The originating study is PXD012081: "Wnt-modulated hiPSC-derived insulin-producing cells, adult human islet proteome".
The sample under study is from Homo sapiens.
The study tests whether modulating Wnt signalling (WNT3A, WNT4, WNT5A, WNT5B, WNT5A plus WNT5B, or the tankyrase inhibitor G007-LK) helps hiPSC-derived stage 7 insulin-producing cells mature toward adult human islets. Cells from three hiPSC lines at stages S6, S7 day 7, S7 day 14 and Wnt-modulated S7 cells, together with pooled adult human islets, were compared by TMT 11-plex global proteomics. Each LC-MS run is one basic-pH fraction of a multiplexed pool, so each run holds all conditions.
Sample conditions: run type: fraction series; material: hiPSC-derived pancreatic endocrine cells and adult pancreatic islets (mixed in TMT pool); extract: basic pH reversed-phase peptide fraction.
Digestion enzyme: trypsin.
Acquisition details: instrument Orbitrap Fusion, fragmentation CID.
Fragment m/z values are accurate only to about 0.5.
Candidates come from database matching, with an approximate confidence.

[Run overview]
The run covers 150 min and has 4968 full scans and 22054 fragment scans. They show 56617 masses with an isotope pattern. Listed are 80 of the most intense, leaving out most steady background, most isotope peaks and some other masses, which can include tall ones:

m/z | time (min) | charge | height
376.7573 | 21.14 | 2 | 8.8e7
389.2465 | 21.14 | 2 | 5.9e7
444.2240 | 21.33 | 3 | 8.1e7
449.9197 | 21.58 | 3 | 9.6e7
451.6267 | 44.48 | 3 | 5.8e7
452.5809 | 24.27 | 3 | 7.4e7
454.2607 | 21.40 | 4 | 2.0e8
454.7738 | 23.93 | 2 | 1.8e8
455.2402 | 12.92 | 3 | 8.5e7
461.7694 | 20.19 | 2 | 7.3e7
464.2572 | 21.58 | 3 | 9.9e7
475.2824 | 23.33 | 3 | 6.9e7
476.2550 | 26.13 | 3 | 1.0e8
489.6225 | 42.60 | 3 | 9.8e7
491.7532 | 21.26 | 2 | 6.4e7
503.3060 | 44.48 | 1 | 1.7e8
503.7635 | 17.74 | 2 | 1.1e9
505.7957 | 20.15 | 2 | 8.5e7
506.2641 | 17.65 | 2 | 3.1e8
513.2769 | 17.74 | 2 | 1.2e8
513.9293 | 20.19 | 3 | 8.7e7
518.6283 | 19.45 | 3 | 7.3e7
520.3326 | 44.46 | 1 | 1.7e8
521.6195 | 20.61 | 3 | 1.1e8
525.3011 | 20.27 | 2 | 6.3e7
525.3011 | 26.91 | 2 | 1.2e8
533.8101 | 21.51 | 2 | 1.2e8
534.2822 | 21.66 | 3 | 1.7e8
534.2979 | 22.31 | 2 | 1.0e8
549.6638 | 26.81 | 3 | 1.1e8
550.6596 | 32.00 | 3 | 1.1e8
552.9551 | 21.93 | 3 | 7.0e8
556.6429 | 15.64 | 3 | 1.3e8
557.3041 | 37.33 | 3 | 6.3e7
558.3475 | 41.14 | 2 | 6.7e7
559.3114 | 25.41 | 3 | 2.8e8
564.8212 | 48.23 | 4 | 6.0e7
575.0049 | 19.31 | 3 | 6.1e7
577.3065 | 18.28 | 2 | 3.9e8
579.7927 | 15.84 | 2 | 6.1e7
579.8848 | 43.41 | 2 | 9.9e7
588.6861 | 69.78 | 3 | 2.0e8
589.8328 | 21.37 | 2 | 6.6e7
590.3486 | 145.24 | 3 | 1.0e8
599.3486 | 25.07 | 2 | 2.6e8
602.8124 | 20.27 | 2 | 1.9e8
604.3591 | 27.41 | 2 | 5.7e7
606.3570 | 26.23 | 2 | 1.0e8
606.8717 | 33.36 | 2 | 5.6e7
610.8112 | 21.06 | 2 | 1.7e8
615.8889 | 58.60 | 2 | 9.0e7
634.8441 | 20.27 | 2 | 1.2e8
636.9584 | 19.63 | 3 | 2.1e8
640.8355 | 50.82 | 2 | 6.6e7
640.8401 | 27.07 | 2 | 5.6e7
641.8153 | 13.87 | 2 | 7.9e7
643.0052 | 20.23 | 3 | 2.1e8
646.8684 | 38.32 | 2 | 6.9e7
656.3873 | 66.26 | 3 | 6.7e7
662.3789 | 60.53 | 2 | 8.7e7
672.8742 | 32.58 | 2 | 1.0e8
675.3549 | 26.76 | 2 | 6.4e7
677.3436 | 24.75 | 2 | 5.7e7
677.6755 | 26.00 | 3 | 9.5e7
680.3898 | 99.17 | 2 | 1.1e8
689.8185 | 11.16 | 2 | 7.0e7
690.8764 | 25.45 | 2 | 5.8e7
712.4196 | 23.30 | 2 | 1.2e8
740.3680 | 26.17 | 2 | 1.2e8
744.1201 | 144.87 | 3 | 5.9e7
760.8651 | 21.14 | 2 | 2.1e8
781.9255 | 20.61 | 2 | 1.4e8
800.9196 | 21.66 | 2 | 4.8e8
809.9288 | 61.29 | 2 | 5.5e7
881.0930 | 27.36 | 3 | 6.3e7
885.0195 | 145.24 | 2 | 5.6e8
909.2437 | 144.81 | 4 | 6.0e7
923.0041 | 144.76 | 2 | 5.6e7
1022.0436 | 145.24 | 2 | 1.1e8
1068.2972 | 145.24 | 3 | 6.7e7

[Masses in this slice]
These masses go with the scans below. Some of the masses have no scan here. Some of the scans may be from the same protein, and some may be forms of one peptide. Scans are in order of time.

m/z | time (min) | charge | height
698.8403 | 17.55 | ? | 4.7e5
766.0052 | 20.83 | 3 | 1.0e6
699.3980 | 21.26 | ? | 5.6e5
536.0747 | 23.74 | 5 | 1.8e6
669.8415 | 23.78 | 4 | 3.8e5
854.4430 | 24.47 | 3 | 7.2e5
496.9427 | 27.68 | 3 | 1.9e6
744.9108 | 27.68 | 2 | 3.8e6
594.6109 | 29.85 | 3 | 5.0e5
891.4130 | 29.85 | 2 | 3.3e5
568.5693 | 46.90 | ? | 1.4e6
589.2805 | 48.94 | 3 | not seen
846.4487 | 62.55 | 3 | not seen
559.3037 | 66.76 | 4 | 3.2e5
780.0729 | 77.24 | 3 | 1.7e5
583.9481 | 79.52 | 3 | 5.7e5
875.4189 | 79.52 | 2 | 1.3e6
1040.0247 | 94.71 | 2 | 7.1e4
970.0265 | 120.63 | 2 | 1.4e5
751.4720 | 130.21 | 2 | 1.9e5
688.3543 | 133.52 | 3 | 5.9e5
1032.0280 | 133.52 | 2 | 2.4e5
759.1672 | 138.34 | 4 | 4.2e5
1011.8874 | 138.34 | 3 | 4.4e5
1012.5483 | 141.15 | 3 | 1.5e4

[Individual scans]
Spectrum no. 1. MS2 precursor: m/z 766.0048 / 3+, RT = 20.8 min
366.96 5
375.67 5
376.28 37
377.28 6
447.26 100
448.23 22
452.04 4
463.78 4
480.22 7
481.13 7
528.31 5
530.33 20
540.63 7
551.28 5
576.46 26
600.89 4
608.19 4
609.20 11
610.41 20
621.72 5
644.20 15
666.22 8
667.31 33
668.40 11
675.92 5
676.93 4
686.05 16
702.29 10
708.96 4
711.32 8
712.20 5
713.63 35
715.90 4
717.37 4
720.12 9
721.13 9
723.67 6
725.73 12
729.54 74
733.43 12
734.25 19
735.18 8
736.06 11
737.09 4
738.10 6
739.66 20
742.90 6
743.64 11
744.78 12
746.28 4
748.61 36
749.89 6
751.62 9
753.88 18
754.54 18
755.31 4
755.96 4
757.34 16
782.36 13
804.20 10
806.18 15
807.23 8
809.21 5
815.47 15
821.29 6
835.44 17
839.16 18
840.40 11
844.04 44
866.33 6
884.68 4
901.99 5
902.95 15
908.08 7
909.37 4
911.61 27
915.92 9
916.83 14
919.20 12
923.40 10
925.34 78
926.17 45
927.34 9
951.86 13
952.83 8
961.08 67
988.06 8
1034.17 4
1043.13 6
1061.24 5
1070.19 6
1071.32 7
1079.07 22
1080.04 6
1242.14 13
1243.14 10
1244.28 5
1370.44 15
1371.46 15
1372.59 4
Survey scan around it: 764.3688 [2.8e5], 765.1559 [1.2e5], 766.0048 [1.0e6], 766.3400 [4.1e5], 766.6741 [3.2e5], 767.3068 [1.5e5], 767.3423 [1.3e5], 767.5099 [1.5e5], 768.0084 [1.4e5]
Best hit: [TMT6plex]-NDANC[Carbamidomethyl]DC[Carbamidomethyl]YQSGDGYAK[TMT6plex] (confidence 99%)
Identified fragments:
* 376.28 = y1+
* 377.28 = y1+ M+1
* 447.26 = y2+
* 448.23 = y2+ M+1
* 530.33 = b3+
* 609.20 = y9++
* 610.41 = y3+
* 621.72 = b8++
* 644.20 = b4+
* 667.31 = y4+
* 668.40 = y4+ M+1
* 686.05 = b9++
* 729.54 = b10++
* 748.61 = b11-H2O++
* 782.36 = y5+
* 804.20 = b5+
* 815.47 = b12++
* 821.29 = y6-H2O+
* 839.16 = y6+
* 844.04 = b13++
* 909.37 = y7-NH3+
* 919.20 = b6+ or y14++
* 925.34 = b14++
* 951.86 = b15-H2O++
* 961.08 = b15++
* 1061.24 = b7-H2O+
* 1370.44 = b9+
* 1371.46 = b9+ M+1

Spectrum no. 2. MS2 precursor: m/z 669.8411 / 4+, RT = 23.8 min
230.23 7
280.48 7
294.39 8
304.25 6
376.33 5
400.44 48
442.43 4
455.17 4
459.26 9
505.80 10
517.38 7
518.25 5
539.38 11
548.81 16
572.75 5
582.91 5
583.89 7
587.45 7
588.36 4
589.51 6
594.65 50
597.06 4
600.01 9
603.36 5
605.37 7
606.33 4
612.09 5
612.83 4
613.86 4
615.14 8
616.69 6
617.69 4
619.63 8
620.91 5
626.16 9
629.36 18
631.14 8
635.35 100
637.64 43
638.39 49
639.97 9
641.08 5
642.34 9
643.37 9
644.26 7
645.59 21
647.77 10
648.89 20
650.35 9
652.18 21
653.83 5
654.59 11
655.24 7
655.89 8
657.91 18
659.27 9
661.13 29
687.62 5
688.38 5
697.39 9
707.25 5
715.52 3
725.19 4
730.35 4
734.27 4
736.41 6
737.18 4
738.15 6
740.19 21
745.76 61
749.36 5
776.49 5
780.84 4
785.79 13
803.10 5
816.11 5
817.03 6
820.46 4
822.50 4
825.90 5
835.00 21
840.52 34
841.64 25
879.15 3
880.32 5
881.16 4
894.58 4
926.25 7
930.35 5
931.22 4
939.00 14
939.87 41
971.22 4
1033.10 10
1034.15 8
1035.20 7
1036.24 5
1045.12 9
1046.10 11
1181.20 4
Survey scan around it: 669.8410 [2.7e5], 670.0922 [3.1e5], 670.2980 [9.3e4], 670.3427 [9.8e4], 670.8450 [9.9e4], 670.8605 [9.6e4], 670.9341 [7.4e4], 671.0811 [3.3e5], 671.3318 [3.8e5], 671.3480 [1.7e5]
Best hit: [TMT6plex]-K[TMT6plex]PDSWDGNREPGPGHEHFR (confidence 90%)
Identified fragments:
* 294.39 = b1++
* 400.44 = b3++
* 459.26 = y3+
* 505.80 = b9+++
* 517.38 = y9++
* 548.81 = b10+++
* 587.45 = b1+
* 594.65 = b6++
* 697.39 = y18+++ or b15+++
* 740.19 = b16+++
* 745.76 = y13++
* 785.79 = b17+++
* 822.50 = b10++
* 835.00 = b18+++
* 939.87 = y16++
* 1045.12 = b15++

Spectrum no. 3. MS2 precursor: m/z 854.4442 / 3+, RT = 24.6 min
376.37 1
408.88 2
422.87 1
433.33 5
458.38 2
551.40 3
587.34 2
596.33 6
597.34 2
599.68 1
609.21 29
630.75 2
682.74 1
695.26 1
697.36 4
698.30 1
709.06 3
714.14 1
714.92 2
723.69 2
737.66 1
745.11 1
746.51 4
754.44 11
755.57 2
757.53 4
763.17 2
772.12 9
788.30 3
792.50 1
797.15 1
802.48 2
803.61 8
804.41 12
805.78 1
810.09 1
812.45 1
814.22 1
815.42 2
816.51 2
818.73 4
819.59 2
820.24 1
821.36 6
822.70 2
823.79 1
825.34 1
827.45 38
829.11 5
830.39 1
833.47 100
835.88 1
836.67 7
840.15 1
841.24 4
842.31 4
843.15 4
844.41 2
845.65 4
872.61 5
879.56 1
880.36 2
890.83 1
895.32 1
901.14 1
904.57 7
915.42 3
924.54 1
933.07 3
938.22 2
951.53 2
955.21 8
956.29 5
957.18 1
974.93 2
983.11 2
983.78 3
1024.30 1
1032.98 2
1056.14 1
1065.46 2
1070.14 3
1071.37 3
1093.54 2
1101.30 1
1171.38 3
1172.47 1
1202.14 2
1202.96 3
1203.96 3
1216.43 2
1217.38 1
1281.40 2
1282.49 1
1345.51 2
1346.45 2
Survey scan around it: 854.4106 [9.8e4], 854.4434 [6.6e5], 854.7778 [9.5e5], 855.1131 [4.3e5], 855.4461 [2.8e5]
Best hit: [TMT6plex]-K[TMT6plex]TGVAGEDM[Oxidation]QDNSGTYGK[TMT6plex] (confidence 99%)
Identified fragments:
* 433.33 = y2+
* 458.38 = b5++
* 551.40 = b7++
* 596.33 = y3+
* 597.34 = y3+ M+1
* 609.21 = b8++
* 697.36 = y4+
* 698.30 = y4+ M+1
* 746.51 = b10++
* 754.44 = y5+
* 755.57 = y5+ M+1
* 803.61 = b11++
* 827.45 = b4-NH3+
* 844.41 = b4+
* 904.57 = b13++
* 915.42 = b5+
* 933.07 = b14++
* 955.21 = y7+
* 956.29 = y7+ M+1
* 1345.51 = y10+
* 1346.45 = y10+ M+1

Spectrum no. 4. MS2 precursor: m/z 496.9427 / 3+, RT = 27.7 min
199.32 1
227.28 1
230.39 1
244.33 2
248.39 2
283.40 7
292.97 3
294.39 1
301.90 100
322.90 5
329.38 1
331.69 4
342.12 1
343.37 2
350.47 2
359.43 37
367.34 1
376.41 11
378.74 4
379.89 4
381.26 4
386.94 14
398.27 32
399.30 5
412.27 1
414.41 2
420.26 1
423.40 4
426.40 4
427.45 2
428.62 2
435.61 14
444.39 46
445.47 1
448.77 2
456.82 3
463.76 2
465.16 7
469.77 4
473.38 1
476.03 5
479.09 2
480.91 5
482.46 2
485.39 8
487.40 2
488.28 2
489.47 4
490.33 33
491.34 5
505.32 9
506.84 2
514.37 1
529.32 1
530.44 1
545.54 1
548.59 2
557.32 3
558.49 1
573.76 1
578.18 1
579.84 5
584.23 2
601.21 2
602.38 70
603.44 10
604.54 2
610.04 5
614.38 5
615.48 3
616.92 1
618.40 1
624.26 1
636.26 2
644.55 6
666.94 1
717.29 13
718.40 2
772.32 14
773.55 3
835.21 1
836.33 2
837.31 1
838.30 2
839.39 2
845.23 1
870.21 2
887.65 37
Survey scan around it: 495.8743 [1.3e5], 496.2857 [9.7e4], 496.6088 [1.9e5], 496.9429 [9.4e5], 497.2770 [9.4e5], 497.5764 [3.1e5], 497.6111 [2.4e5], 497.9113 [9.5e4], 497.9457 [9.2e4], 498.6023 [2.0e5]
Best hit: [TMT6plex]-LM[Oxidation]PGQDPEK[TMT6plex] (confidence 99%)
Identified fragments:
* 301.90 = y3++
* 322.90 = b4++
* 359.43 = y4++
* 376.41 = y1+
* 386.94 = b5++
* 423.40 = y5++
* 444.39 = b6++
* 487.40 = y2-H2O+
* 490.33 = b2+
* 491.34 = b2+ M+1
* 505.32 = y2+
* 557.32 = b8++
* 602.38 = y3+
* 603.44 = y3+ M+1
* 644.55 = b4+
* 717.29 = y4+
* 718.40 = y4+ M+1
* 772.32 = b5+
* 887.65 = b6+

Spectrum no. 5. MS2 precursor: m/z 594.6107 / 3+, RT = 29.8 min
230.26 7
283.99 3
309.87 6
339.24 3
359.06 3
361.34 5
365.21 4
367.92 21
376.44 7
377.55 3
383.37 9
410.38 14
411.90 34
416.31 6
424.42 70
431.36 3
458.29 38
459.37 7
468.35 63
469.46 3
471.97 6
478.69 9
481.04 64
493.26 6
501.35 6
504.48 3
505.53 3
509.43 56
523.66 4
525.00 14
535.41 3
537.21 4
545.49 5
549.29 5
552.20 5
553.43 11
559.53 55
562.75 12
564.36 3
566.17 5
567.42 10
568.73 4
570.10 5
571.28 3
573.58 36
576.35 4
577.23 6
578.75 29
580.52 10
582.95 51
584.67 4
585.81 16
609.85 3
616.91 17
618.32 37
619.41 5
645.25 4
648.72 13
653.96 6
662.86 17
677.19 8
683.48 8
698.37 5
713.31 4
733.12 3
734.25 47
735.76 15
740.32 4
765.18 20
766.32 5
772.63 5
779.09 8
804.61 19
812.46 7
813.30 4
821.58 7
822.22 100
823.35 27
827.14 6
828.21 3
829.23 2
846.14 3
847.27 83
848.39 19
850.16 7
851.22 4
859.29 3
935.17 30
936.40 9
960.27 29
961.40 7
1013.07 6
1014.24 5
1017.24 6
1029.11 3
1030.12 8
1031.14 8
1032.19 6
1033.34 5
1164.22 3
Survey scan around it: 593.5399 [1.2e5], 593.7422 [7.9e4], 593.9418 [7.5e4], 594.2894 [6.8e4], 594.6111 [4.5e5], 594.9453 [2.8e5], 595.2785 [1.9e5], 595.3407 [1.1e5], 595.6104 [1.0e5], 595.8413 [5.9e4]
Best hit: [TMT6plex]-GM[Oxidation]DQGLLGM[Oxidation]C[Carbamidomethyl]PGER (confidence 99%)
Identified fragments:
* 383.37 = y6++
* 411.90 = y7++
* 458.29 = y4+
* 459.37 = y4+ M+1
* 468.35 = y8++
* 481.04 = b7++
* 509.43 = b8++
* 525.00 = y9++
* 549.29 = b3+
* 553.43 = y10++
* 582.95 = b9++
* 618.32 = y5+
* 619.41 = y5+ M+1
* 662.86 = b10++
* 677.19 = b4+
* 734.25 = b5+
* 765.18 = y6+
* 766.32 = y6+ M+1
* 804.61 = b13++
* 822.22 = y7+
* 823.35 = y7+ M+1
* 847.27 = b6+
* 848.39 = b6+ M+1
* 935.17 = y8+
* 960.27 = b7+
* 961.40 = b7+ M+1

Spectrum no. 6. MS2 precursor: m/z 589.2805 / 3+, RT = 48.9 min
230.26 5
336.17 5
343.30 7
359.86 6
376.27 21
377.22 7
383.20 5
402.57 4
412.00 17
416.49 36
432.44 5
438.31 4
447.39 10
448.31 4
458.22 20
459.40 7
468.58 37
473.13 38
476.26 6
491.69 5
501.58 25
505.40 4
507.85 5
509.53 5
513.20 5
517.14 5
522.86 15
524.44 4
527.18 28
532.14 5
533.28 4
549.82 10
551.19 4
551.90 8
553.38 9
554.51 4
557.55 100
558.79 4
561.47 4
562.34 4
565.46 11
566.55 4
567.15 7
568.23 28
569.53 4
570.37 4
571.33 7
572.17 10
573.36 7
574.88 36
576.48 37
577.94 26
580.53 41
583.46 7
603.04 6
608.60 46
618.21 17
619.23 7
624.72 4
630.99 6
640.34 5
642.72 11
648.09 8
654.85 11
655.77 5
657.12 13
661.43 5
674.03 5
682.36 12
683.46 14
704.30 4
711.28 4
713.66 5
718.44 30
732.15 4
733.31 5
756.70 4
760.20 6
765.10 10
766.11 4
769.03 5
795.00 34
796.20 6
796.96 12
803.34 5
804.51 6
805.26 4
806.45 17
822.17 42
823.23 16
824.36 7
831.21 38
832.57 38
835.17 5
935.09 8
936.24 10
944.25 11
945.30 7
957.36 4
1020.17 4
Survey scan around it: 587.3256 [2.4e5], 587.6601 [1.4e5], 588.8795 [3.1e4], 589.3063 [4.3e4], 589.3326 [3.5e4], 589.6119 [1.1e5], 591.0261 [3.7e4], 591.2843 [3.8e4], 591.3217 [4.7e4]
Relative to scan 5, this peptide measures about 15.99 Da lighter. The peaks in common include scan 5's y4+, y5+, y6+, y7+, y7++, y8++ and y10++. Moved by the same mass, divided by the ion's charge: scan 5's b5+ to 718.44, b6+ to 831.21, b7++ to 473.13, b8++ to 501.58, b9++ to 574.88.
Best hit: [TMT6plex]-GMDQGLLGM[Oxidation]C[Carbamidomethyl]PGER (confidence 99%)
Identified fragments:
* 412.00 = y7++
* 458.22 = y4+
* 459.40 = y4+ M+1
* 468.58 = y8++
* 473.13 = b7++
* 501.58 = b8++
* 553.38 = y10++
* 574.88 = b9++
* 618.21 = y5+
* 619.23 = y5+ M+1
* 654.85 = b10++
* 718.44 = b5+
* 765.10 = y6+
* 766.11 = y6+ M+1
* 822.17 = y7+
* 823.23 = y7+ M+1
* 831.21 = b6+

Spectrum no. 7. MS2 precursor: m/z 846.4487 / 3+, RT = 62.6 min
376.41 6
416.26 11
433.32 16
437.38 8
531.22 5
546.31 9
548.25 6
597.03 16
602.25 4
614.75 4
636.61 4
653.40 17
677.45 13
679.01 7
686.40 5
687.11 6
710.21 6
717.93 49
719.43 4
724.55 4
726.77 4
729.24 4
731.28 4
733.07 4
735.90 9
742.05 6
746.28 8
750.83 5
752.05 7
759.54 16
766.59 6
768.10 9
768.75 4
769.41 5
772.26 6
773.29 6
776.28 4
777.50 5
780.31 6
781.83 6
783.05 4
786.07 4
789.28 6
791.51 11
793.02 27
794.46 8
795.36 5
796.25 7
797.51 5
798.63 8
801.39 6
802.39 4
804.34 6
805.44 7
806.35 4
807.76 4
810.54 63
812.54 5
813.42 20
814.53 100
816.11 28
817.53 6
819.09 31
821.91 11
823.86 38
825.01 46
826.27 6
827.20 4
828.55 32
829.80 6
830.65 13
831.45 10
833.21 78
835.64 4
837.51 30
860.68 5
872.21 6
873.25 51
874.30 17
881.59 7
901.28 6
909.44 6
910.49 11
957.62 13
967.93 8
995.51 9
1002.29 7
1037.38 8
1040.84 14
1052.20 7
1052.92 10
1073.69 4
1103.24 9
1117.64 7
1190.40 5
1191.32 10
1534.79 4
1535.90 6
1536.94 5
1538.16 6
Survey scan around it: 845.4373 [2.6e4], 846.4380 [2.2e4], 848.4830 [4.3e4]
Best hit: [TMT6plex]-K[TMT6plex]EDTEMLETEPVEDGK[TMT6plex] (confidence 99%)
Identified fragments:
* 376.41 = y1+
* 416.26 = b3++ or y2-NH3+
* 433.32 = y2+
* 437.38 = y6++
* 548.25 = y3+
* 597.03 = b6++
* 653.40 = b7++
* 677.45 = y4+
* 717.93 = b8++
* 759.54 = b9-H2O++ or y5-NH3+
* 813.42 = b3-H2O+
* 814.53 = b3-NH3+
* 823.86 = b10-H2O++
* 833.21 = b10++
* 873.25 = y6+ or b11-NH3++
* 881.59 = b11++
* 995.51 = b13++
* 1052.92 = b14++
* 1535.90 = b9+
* 1536.94 = b9+ M+1

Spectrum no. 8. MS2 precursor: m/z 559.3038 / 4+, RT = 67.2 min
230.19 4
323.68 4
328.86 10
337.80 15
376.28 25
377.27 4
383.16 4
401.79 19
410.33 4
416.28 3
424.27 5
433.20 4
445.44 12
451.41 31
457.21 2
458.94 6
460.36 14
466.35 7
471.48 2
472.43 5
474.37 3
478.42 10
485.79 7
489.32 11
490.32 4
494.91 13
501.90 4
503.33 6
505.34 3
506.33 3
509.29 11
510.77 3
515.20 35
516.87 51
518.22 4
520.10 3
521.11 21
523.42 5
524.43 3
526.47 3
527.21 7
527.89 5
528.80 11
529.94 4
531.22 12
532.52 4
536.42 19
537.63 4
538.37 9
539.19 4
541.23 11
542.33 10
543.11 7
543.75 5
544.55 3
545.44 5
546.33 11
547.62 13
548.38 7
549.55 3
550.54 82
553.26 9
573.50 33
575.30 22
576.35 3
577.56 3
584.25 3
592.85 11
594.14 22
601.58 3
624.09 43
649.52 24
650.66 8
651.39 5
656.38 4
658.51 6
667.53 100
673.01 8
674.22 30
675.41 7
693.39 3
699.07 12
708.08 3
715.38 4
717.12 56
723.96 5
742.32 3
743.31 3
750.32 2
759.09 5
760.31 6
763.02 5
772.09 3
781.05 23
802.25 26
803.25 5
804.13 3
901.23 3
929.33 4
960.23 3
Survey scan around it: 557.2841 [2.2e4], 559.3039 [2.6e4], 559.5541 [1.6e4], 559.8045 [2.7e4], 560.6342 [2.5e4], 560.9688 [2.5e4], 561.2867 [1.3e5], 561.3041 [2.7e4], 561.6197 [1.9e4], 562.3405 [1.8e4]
Best hit: [TMT6plex]-EDTVQVSTLLRPPHC[Carbamidomethyl]PR (confidence 99%)
Identified fragments:
* 337.80 = b4++
* 445.44 = y11+++
* 460.36 = y7++
* 478.42 = y12+++
* 494.91 = b7++
* 516.87 = y8++
* 521.11 = y13+++
* 536.42 = b8-H2O++
* 573.50 = y9++
* 575.30 = b3+
* 576.35 = b3+ M+1
* 592.85 = b9-H2O++
* 624.09 = y10++
* 667.53 = y11++
* 674.22 = b4+
* 675.41 = b4+ M+1
* 717.12 = y12++
* 781.05 = y13++
* 802.25 = b5+
* 803.25 = b5+ M+1

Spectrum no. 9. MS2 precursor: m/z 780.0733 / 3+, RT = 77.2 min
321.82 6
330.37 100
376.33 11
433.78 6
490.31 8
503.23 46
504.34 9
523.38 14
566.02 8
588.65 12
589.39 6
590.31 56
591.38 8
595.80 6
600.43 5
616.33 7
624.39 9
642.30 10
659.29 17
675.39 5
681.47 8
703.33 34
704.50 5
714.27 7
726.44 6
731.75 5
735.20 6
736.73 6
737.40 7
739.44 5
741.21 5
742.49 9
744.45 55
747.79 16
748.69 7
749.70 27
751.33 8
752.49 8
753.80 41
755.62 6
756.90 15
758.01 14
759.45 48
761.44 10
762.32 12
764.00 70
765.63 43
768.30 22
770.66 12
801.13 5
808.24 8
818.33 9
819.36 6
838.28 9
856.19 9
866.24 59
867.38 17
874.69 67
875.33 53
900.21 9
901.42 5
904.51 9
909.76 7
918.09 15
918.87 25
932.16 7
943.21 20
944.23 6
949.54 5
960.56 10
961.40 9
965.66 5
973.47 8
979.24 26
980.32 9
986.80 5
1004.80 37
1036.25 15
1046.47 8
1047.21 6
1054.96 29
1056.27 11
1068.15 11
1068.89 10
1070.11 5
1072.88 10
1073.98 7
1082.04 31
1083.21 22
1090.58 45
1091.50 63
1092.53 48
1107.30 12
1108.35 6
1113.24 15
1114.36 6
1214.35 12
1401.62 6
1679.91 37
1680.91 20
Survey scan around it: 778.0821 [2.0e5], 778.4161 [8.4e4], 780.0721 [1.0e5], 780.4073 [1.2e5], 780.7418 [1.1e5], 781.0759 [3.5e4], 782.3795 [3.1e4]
Best hit: [TMT6plex]-TSGDLYLQTGLSVDRPC[Carbamidomethyl]AR (confidence 99%)
Identified fragments:
* 330.37 = y5++
* 503.23 = y4+
* 504.34 = y4+ M+1
* 566.02 = y10++
* 590.31 = b4+
* 591.38 = b4+ M+1
* 595.80 = b9-H2O++
* 624.39 = b10-H2O++
* 642.30 = y5-NH3+
* 659.29 = y5+
* 675.39 = a5+
* 703.33 = b5+
* 704.50 = b5+ M+1
* 736.73 = y13++
* 818.33 = y14++
* 866.24 = b6+
* 867.38 = b6+ M+1
* 874.69 = y15++
* 918.87 = b15++
* 960.56 = y8+
* 1004.80 = y18++
* 1047.21 = b17++
* 1090.58 = b8-NH3+
* 1679.91 = b14+
* 1680.91 = b14+ M+1

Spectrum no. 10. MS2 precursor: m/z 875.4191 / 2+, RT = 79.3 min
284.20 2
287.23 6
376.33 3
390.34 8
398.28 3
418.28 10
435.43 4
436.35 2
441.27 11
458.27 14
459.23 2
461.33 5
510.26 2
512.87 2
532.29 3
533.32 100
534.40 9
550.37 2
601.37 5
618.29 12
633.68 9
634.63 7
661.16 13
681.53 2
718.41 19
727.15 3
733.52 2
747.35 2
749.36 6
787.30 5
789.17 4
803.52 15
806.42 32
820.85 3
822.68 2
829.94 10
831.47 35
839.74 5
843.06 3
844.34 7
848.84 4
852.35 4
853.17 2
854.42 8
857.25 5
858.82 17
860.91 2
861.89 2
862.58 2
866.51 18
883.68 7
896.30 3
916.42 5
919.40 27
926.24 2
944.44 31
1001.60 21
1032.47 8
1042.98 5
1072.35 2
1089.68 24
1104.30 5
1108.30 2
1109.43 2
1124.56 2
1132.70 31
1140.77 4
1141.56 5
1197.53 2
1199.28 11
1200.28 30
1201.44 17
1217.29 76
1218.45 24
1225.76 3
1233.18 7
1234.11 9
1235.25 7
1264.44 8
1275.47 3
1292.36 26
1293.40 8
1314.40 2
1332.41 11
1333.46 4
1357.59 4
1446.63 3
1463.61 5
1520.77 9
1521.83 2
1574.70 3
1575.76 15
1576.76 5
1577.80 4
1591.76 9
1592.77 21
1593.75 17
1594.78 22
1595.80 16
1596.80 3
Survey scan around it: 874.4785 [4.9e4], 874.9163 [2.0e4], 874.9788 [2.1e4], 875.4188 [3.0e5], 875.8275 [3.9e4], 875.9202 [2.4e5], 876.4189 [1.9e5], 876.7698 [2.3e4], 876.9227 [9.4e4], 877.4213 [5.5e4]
Against scan 6, this peptide measures about 16.00 Da lighter. Recurring here: scan 6's b5+, b6+, y4+ and y5+. Shifted by that mass: scan 6's y6+ to 749.36, y7+ to 806.42.
Best hit: [TMT6plex]-GMDQGLLGMC[Carbamidomethyl]PGER (confidence 99%)
Identified fragments:
* 287.23 = b1+
* 390.34 = a2+
* 418.28 = b2+
* 441.27 = y4-NH3+
* 458.27 = y4+
* 459.23 = y4+ M+1
* 533.32 = b3+
* 534.40 = b3+ M+1
* 601.37 = y5-NH3+
* 618.29 = y5+
* 718.41 = b5+
* 749.36 = y6+
* 803.52 = a6+
* 806.42 = y7+
* 831.47 = b6+
* 866.51 = precursor-H2O++
* 919.40 = y8+
* 944.44 = b7+
* 1001.60 = b8+
* 1032.47 = y9+
* 1089.68 = y10+
* 1132.70 = b9+
* 1463.61 = y13+
* 1575.76 = b13+
* 1576.76 = b13+ M+1

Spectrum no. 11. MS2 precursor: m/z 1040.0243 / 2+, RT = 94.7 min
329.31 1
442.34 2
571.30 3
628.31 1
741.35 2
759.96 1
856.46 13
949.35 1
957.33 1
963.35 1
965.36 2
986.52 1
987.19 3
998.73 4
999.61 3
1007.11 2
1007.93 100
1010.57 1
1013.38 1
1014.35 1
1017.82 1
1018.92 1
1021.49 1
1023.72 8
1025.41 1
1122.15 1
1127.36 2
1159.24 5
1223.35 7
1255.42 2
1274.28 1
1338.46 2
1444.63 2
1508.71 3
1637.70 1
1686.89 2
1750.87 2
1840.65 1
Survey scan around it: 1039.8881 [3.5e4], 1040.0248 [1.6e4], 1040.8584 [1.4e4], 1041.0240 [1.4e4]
Best hit: [TMT6plex]-VIEGLDTGLQGM[Oxidation]C[Carbamidomethyl]VGER (confidence 99%)
Identified fragments:
* 571.30 = b3+
* 856.46 = b6+
* 1223.35 = y11+
* 1255.42 = b10+
* 1508.71 = y14+

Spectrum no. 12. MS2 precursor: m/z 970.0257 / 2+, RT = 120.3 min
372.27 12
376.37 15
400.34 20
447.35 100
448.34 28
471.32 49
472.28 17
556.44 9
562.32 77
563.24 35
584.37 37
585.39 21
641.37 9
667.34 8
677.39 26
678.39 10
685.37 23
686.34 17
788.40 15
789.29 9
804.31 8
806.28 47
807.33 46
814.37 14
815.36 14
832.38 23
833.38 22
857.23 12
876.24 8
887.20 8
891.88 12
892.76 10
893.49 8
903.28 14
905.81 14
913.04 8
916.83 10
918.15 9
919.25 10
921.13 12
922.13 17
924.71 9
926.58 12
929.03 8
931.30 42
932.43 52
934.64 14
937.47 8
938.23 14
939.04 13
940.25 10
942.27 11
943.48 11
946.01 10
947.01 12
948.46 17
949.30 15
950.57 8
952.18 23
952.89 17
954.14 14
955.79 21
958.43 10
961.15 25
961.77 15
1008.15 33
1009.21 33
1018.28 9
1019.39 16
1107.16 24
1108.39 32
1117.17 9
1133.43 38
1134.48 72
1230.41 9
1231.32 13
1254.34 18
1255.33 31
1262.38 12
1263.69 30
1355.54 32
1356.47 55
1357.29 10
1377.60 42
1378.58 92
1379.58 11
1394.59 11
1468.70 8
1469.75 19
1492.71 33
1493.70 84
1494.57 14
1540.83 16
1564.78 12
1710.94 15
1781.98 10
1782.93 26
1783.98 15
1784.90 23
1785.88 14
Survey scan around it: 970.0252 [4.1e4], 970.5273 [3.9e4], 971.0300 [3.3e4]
Best hit: [TMT6plex]-GLAITFVSDEN[Deamidated]DAK[TMT6plex] (confidence 99%)
Identified fragments:
* 372.27 = a2+
* 376.37 = y1+
* 400.34 = b2+
* 447.35 = y2+
* 448.34 = y2+ M+1
* 471.32 = b3+
* 472.28 = b3+ M+1
* 556.44 = a4+
* 562.32 = y3+
* 563.24 = y3+ M+1
* 584.37 = b4+
* 667.34 = b5-H2O+
* 677.39 = y4+
* 678.39 = y4+ M+1
* 685.37 = b5+
* 788.40 = y5-H2O+
* 789.29 = y5-H2O+ M+1
* 804.31 = a6+
* 806.28 = y5+
* 814.37 = b6-H2O+
* 832.38 = b6+
* 921.13 = y6+
* 931.30 = b7+
* 961.15 = precursor-H2O++
* 1008.15 = y7+
* 1133.43 = b9+
* 1355.54 = y10+
* 1377.60 = b11+
* 1468.70 = y11+
* 1492.71 = b12+

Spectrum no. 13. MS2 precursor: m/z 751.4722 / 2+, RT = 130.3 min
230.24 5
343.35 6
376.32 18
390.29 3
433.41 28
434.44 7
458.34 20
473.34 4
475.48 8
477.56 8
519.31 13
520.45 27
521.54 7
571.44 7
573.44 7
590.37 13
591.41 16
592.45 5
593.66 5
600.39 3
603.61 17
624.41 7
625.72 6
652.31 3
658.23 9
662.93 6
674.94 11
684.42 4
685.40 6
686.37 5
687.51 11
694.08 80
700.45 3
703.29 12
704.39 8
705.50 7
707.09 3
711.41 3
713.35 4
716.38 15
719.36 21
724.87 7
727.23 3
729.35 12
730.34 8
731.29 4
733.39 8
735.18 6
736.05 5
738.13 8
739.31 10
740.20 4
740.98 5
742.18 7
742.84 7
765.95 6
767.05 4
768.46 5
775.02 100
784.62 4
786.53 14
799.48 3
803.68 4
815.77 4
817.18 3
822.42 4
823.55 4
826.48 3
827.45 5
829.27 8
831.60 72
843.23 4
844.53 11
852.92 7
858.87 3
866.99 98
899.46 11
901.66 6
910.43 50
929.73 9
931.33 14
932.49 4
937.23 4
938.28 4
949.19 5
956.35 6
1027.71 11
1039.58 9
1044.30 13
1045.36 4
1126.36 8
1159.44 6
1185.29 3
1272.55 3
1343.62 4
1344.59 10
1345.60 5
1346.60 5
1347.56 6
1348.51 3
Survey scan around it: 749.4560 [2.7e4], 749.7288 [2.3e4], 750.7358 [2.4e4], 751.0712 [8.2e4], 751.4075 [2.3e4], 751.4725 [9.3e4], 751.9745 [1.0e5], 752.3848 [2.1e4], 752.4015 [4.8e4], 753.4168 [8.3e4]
Best hit: [TMT6plex]-LDLSQLGAVK[TMT6plex] (confidence 90%)
Identified fragments:
* 343.35 = b1+
* 376.32 = y1+
* 458.34 = b2+
* 475.48 = y2+
* 571.44 = b3+
* 603.61 = y4+
* 658.23 = b4+
* 716.38 = y5+
* 768.46 = b5-H2O+
* 786.53 = b5+
* 844.53 = y6+
* 899.46 = b6+
* 1027.71 = b8+

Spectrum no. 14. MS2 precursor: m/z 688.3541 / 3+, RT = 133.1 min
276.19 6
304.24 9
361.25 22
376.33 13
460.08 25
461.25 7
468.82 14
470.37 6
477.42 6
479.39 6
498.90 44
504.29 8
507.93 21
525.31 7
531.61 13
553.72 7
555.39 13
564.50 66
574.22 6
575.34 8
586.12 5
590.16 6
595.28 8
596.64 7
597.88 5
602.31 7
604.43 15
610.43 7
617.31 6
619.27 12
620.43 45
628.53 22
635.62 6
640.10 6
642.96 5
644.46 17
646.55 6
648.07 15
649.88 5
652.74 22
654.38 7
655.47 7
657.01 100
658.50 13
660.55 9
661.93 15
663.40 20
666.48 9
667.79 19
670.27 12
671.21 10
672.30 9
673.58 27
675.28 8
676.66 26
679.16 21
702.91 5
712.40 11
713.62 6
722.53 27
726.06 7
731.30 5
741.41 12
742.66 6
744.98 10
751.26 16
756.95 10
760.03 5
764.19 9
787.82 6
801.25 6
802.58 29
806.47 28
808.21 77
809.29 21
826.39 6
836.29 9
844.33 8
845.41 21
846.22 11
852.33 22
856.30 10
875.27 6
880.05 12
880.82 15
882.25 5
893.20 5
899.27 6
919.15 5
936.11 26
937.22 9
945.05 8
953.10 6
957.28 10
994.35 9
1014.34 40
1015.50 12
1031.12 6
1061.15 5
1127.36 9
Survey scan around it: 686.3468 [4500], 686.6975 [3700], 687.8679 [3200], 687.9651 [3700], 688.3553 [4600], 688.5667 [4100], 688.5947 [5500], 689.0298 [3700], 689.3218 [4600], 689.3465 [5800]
Best hit: [TMT6plex]-VIEGLDTGLQGMC[Carbamidomethyl]VGER (confidence 99%)
Identified fragments:
* 304.24 = y2+
* 361.25 = y3+
* 460.08 = y4+
* 461.25 = y4+ M+1
* 468.82 = y8++
* 498.90 = b8-H2O++
* 507.93 = b8++
* 525.31 = y9++
* 553.72 = y10++
* 555.39 = b9-H2O++
* 564.50 = b9++
* 604.43 = y11++
* 620.43 = y5+
* 628.53 = b10++ or b4+
* 657.01 = b11++
* 661.93 = y12++
* 722.53 = b12++
* 741.41 = b5+
* 751.26 = y6+
* 802.58 = b13++ or y15-H2O++
* 808.21 = y7+
* 809.29 = y7+ M+1
* 856.30 = b6+
* 936.11 = b16-H2O++ or y8+
* 945.05 = b16++
* 957.28 = b7+
* 1014.34 = b8+
* 1015.50 = b8+ M+1

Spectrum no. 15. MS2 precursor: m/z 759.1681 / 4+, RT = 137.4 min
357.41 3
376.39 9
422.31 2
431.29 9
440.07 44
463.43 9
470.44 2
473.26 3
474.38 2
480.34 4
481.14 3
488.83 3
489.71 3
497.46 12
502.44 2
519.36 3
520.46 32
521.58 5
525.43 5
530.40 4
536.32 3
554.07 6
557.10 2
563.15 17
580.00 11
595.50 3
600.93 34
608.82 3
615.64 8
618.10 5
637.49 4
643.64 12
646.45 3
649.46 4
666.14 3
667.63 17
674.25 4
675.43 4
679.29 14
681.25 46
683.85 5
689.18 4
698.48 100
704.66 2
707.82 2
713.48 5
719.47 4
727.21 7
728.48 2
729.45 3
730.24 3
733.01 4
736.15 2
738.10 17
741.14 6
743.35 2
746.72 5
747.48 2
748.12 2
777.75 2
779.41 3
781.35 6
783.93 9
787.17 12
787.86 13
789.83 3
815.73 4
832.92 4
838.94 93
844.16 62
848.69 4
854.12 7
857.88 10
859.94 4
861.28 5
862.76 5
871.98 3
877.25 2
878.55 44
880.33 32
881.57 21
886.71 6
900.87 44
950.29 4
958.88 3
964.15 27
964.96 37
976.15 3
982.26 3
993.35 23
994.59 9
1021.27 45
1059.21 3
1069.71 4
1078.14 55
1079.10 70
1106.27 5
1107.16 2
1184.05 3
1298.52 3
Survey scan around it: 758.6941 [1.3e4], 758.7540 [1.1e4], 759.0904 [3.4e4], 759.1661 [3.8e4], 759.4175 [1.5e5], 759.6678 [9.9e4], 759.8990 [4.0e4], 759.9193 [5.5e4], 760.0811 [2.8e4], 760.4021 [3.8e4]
Best hit: [TMT6plex]-NQK[TMT6plex]DDVAQTDLLQIDPNFGSK[TMT6plex] (confidence 99%)
Identified fragments:
* 376.39 = y1+
* 440.07 = y6++
* 463.43 = y2+
* 497.46 = y7++
* 502.44 = y3-H2O+
* 520.46 = y3+
* 521.58 = y3+ M+1
* 580.00 = b6++
* 649.46 = y4-H2O+
* 667.63 = y4+
* 679.29 = b8++
* 787.86 = b10++
* 838.94 = y13++
* 844.16 = b11++
* 878.55 = y6+
* 900.87 = b12++
* 964.96 = b13++
* 993.35 = y7+
* 1021.27 = b14++

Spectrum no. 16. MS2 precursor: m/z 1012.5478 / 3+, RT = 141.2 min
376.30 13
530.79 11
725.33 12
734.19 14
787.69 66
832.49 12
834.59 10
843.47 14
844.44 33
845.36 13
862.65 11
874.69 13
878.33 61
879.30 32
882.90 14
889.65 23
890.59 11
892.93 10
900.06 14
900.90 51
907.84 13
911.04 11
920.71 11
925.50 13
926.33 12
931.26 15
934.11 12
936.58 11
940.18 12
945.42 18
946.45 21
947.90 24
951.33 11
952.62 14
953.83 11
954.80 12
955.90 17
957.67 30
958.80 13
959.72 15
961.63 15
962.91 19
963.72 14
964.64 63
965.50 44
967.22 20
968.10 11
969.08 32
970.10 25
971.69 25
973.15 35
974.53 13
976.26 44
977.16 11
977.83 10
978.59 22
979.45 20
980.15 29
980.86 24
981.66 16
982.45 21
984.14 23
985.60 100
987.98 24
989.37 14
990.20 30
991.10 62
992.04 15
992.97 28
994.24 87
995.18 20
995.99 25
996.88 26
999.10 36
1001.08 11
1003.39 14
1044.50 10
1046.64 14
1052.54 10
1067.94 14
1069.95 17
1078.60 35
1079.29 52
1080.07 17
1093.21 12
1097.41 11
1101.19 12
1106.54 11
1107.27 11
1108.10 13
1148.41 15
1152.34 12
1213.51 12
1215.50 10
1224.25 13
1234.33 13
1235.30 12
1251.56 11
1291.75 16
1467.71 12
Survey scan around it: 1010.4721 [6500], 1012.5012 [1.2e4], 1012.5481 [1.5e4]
Best hit: unidentified

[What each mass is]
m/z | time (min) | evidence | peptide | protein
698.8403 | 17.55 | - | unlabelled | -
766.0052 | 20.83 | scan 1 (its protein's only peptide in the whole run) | [TMT6plex]-NDANC[Carbamidomethyl]DC[Carbamidomethyl]YQSGDGYAK[TMT6plex] | TENM3 (rests on one peptide)
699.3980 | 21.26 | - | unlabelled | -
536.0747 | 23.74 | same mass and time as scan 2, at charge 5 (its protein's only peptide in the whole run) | [TMT6plex]-K[TMT6plex]PDSWDGNREPGPGHEHFR | WDR33 (rests on one peptide)
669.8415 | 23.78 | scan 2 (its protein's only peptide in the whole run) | [TMT6plex]-K[TMT6plex]PDSWDGNREPGPGHEHFR | WDR33 (rests on one peptide)
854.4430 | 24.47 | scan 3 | [TMT6plex]-K[TMT6plex]TGVAGEDM[Oxidation]QDNSGTYGK[TMT6plex] | PRKCD
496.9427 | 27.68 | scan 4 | [TMT6plex]-LM[Oxidation]PGQDPEK[TMT6plex] | FKBP10
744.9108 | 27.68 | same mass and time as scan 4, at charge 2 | [TMT6plex]-LM[Oxidation]PGQDPEK[TMT6plex] | FKBP10
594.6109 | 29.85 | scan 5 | [TMT6plex]-GM[Oxidation]DQGLLGM[Oxidation]C[Carbamidomethyl]PGER | FKBP10
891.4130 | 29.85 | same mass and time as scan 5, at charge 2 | [TMT6plex]-GM[Oxidation]DQGLLGM[Oxidation]C[Carbamidomethyl]PGER | FKBP10
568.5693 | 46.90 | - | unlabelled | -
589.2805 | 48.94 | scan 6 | [TMT6plex]-GMDQGLLGM[Oxidation]C[Carbamidomethyl]PGER | FKBP10
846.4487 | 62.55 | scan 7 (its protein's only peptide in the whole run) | [TMT6plex]-K[TMT6plex]EDTEMLETEPVEDGK[TMT6plex] | MAPK6 (rests on one peptide)
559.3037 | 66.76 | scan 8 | [TMT6plex]-EDTVQVSTLLRPPHC[Carbamidomethyl]PR | FKBP10
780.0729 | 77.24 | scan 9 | [TMT6plex]-TSGDLYLQTGLSVDRPC[Carbamidomethyl]AR | TECPR2
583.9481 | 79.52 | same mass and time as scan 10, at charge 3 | [TMT6plex]-GMDQGLLGMC[Carbamidomethyl]PGER | FKBP10
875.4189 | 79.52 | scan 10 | [TMT6plex]-GMDQGLLGMC[Carbamidomethyl]PGER | FKBP10
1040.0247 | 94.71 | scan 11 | [TMT6plex]-VIEGLDTGLQGM[Oxidation]C[Carbamidomethyl]VGER | FKBP10
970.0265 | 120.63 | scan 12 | [TMT6plex]-GLAITFVSDEN[Deamidated]DAK[TMT6plex] | DDX39B (or a close relative)
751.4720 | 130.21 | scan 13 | [TMT6plex]-LDLSQLGAVK[TMT6plex] | TECPR2
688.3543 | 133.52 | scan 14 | [TMT6plex]-VIEGLDTGLQGMC[Carbamidomethyl]VGER | FKBP10
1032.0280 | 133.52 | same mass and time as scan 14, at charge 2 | [TMT6plex]-VIEGLDTGLQGMC[Carbamidomethyl]VGER | FKBP10
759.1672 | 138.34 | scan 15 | [TMT6plex]-NQK[TMT6plex]DDVAQTDLLQIDPNFGSK[TMT6plex] | SLC3A2
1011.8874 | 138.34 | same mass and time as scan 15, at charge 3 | [TMT6plex]-NQK[TMT6plex]DDVAQTDLLQIDPNFGSK[TMT6plex] | SLC3A2
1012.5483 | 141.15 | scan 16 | unlabelled | -

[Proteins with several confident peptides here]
- Scans 4, 5, 6, 8, 10, 11 and 14: 4 peptides of Peptidyl-prolyl cis-trans isomerase FKBP10 (FKBP10, Q96AY3). These scans cover residues 153-169, 213-226, 435-451 and 537-545 of its 582 residues.
- Scans 9 and 13: 2 peptides of Tectonin beta-propeller repeat-containing protein 2 (TECPR2, O15040). These scans cover residues 909-927 and 1208-1217 of its 1411 residues.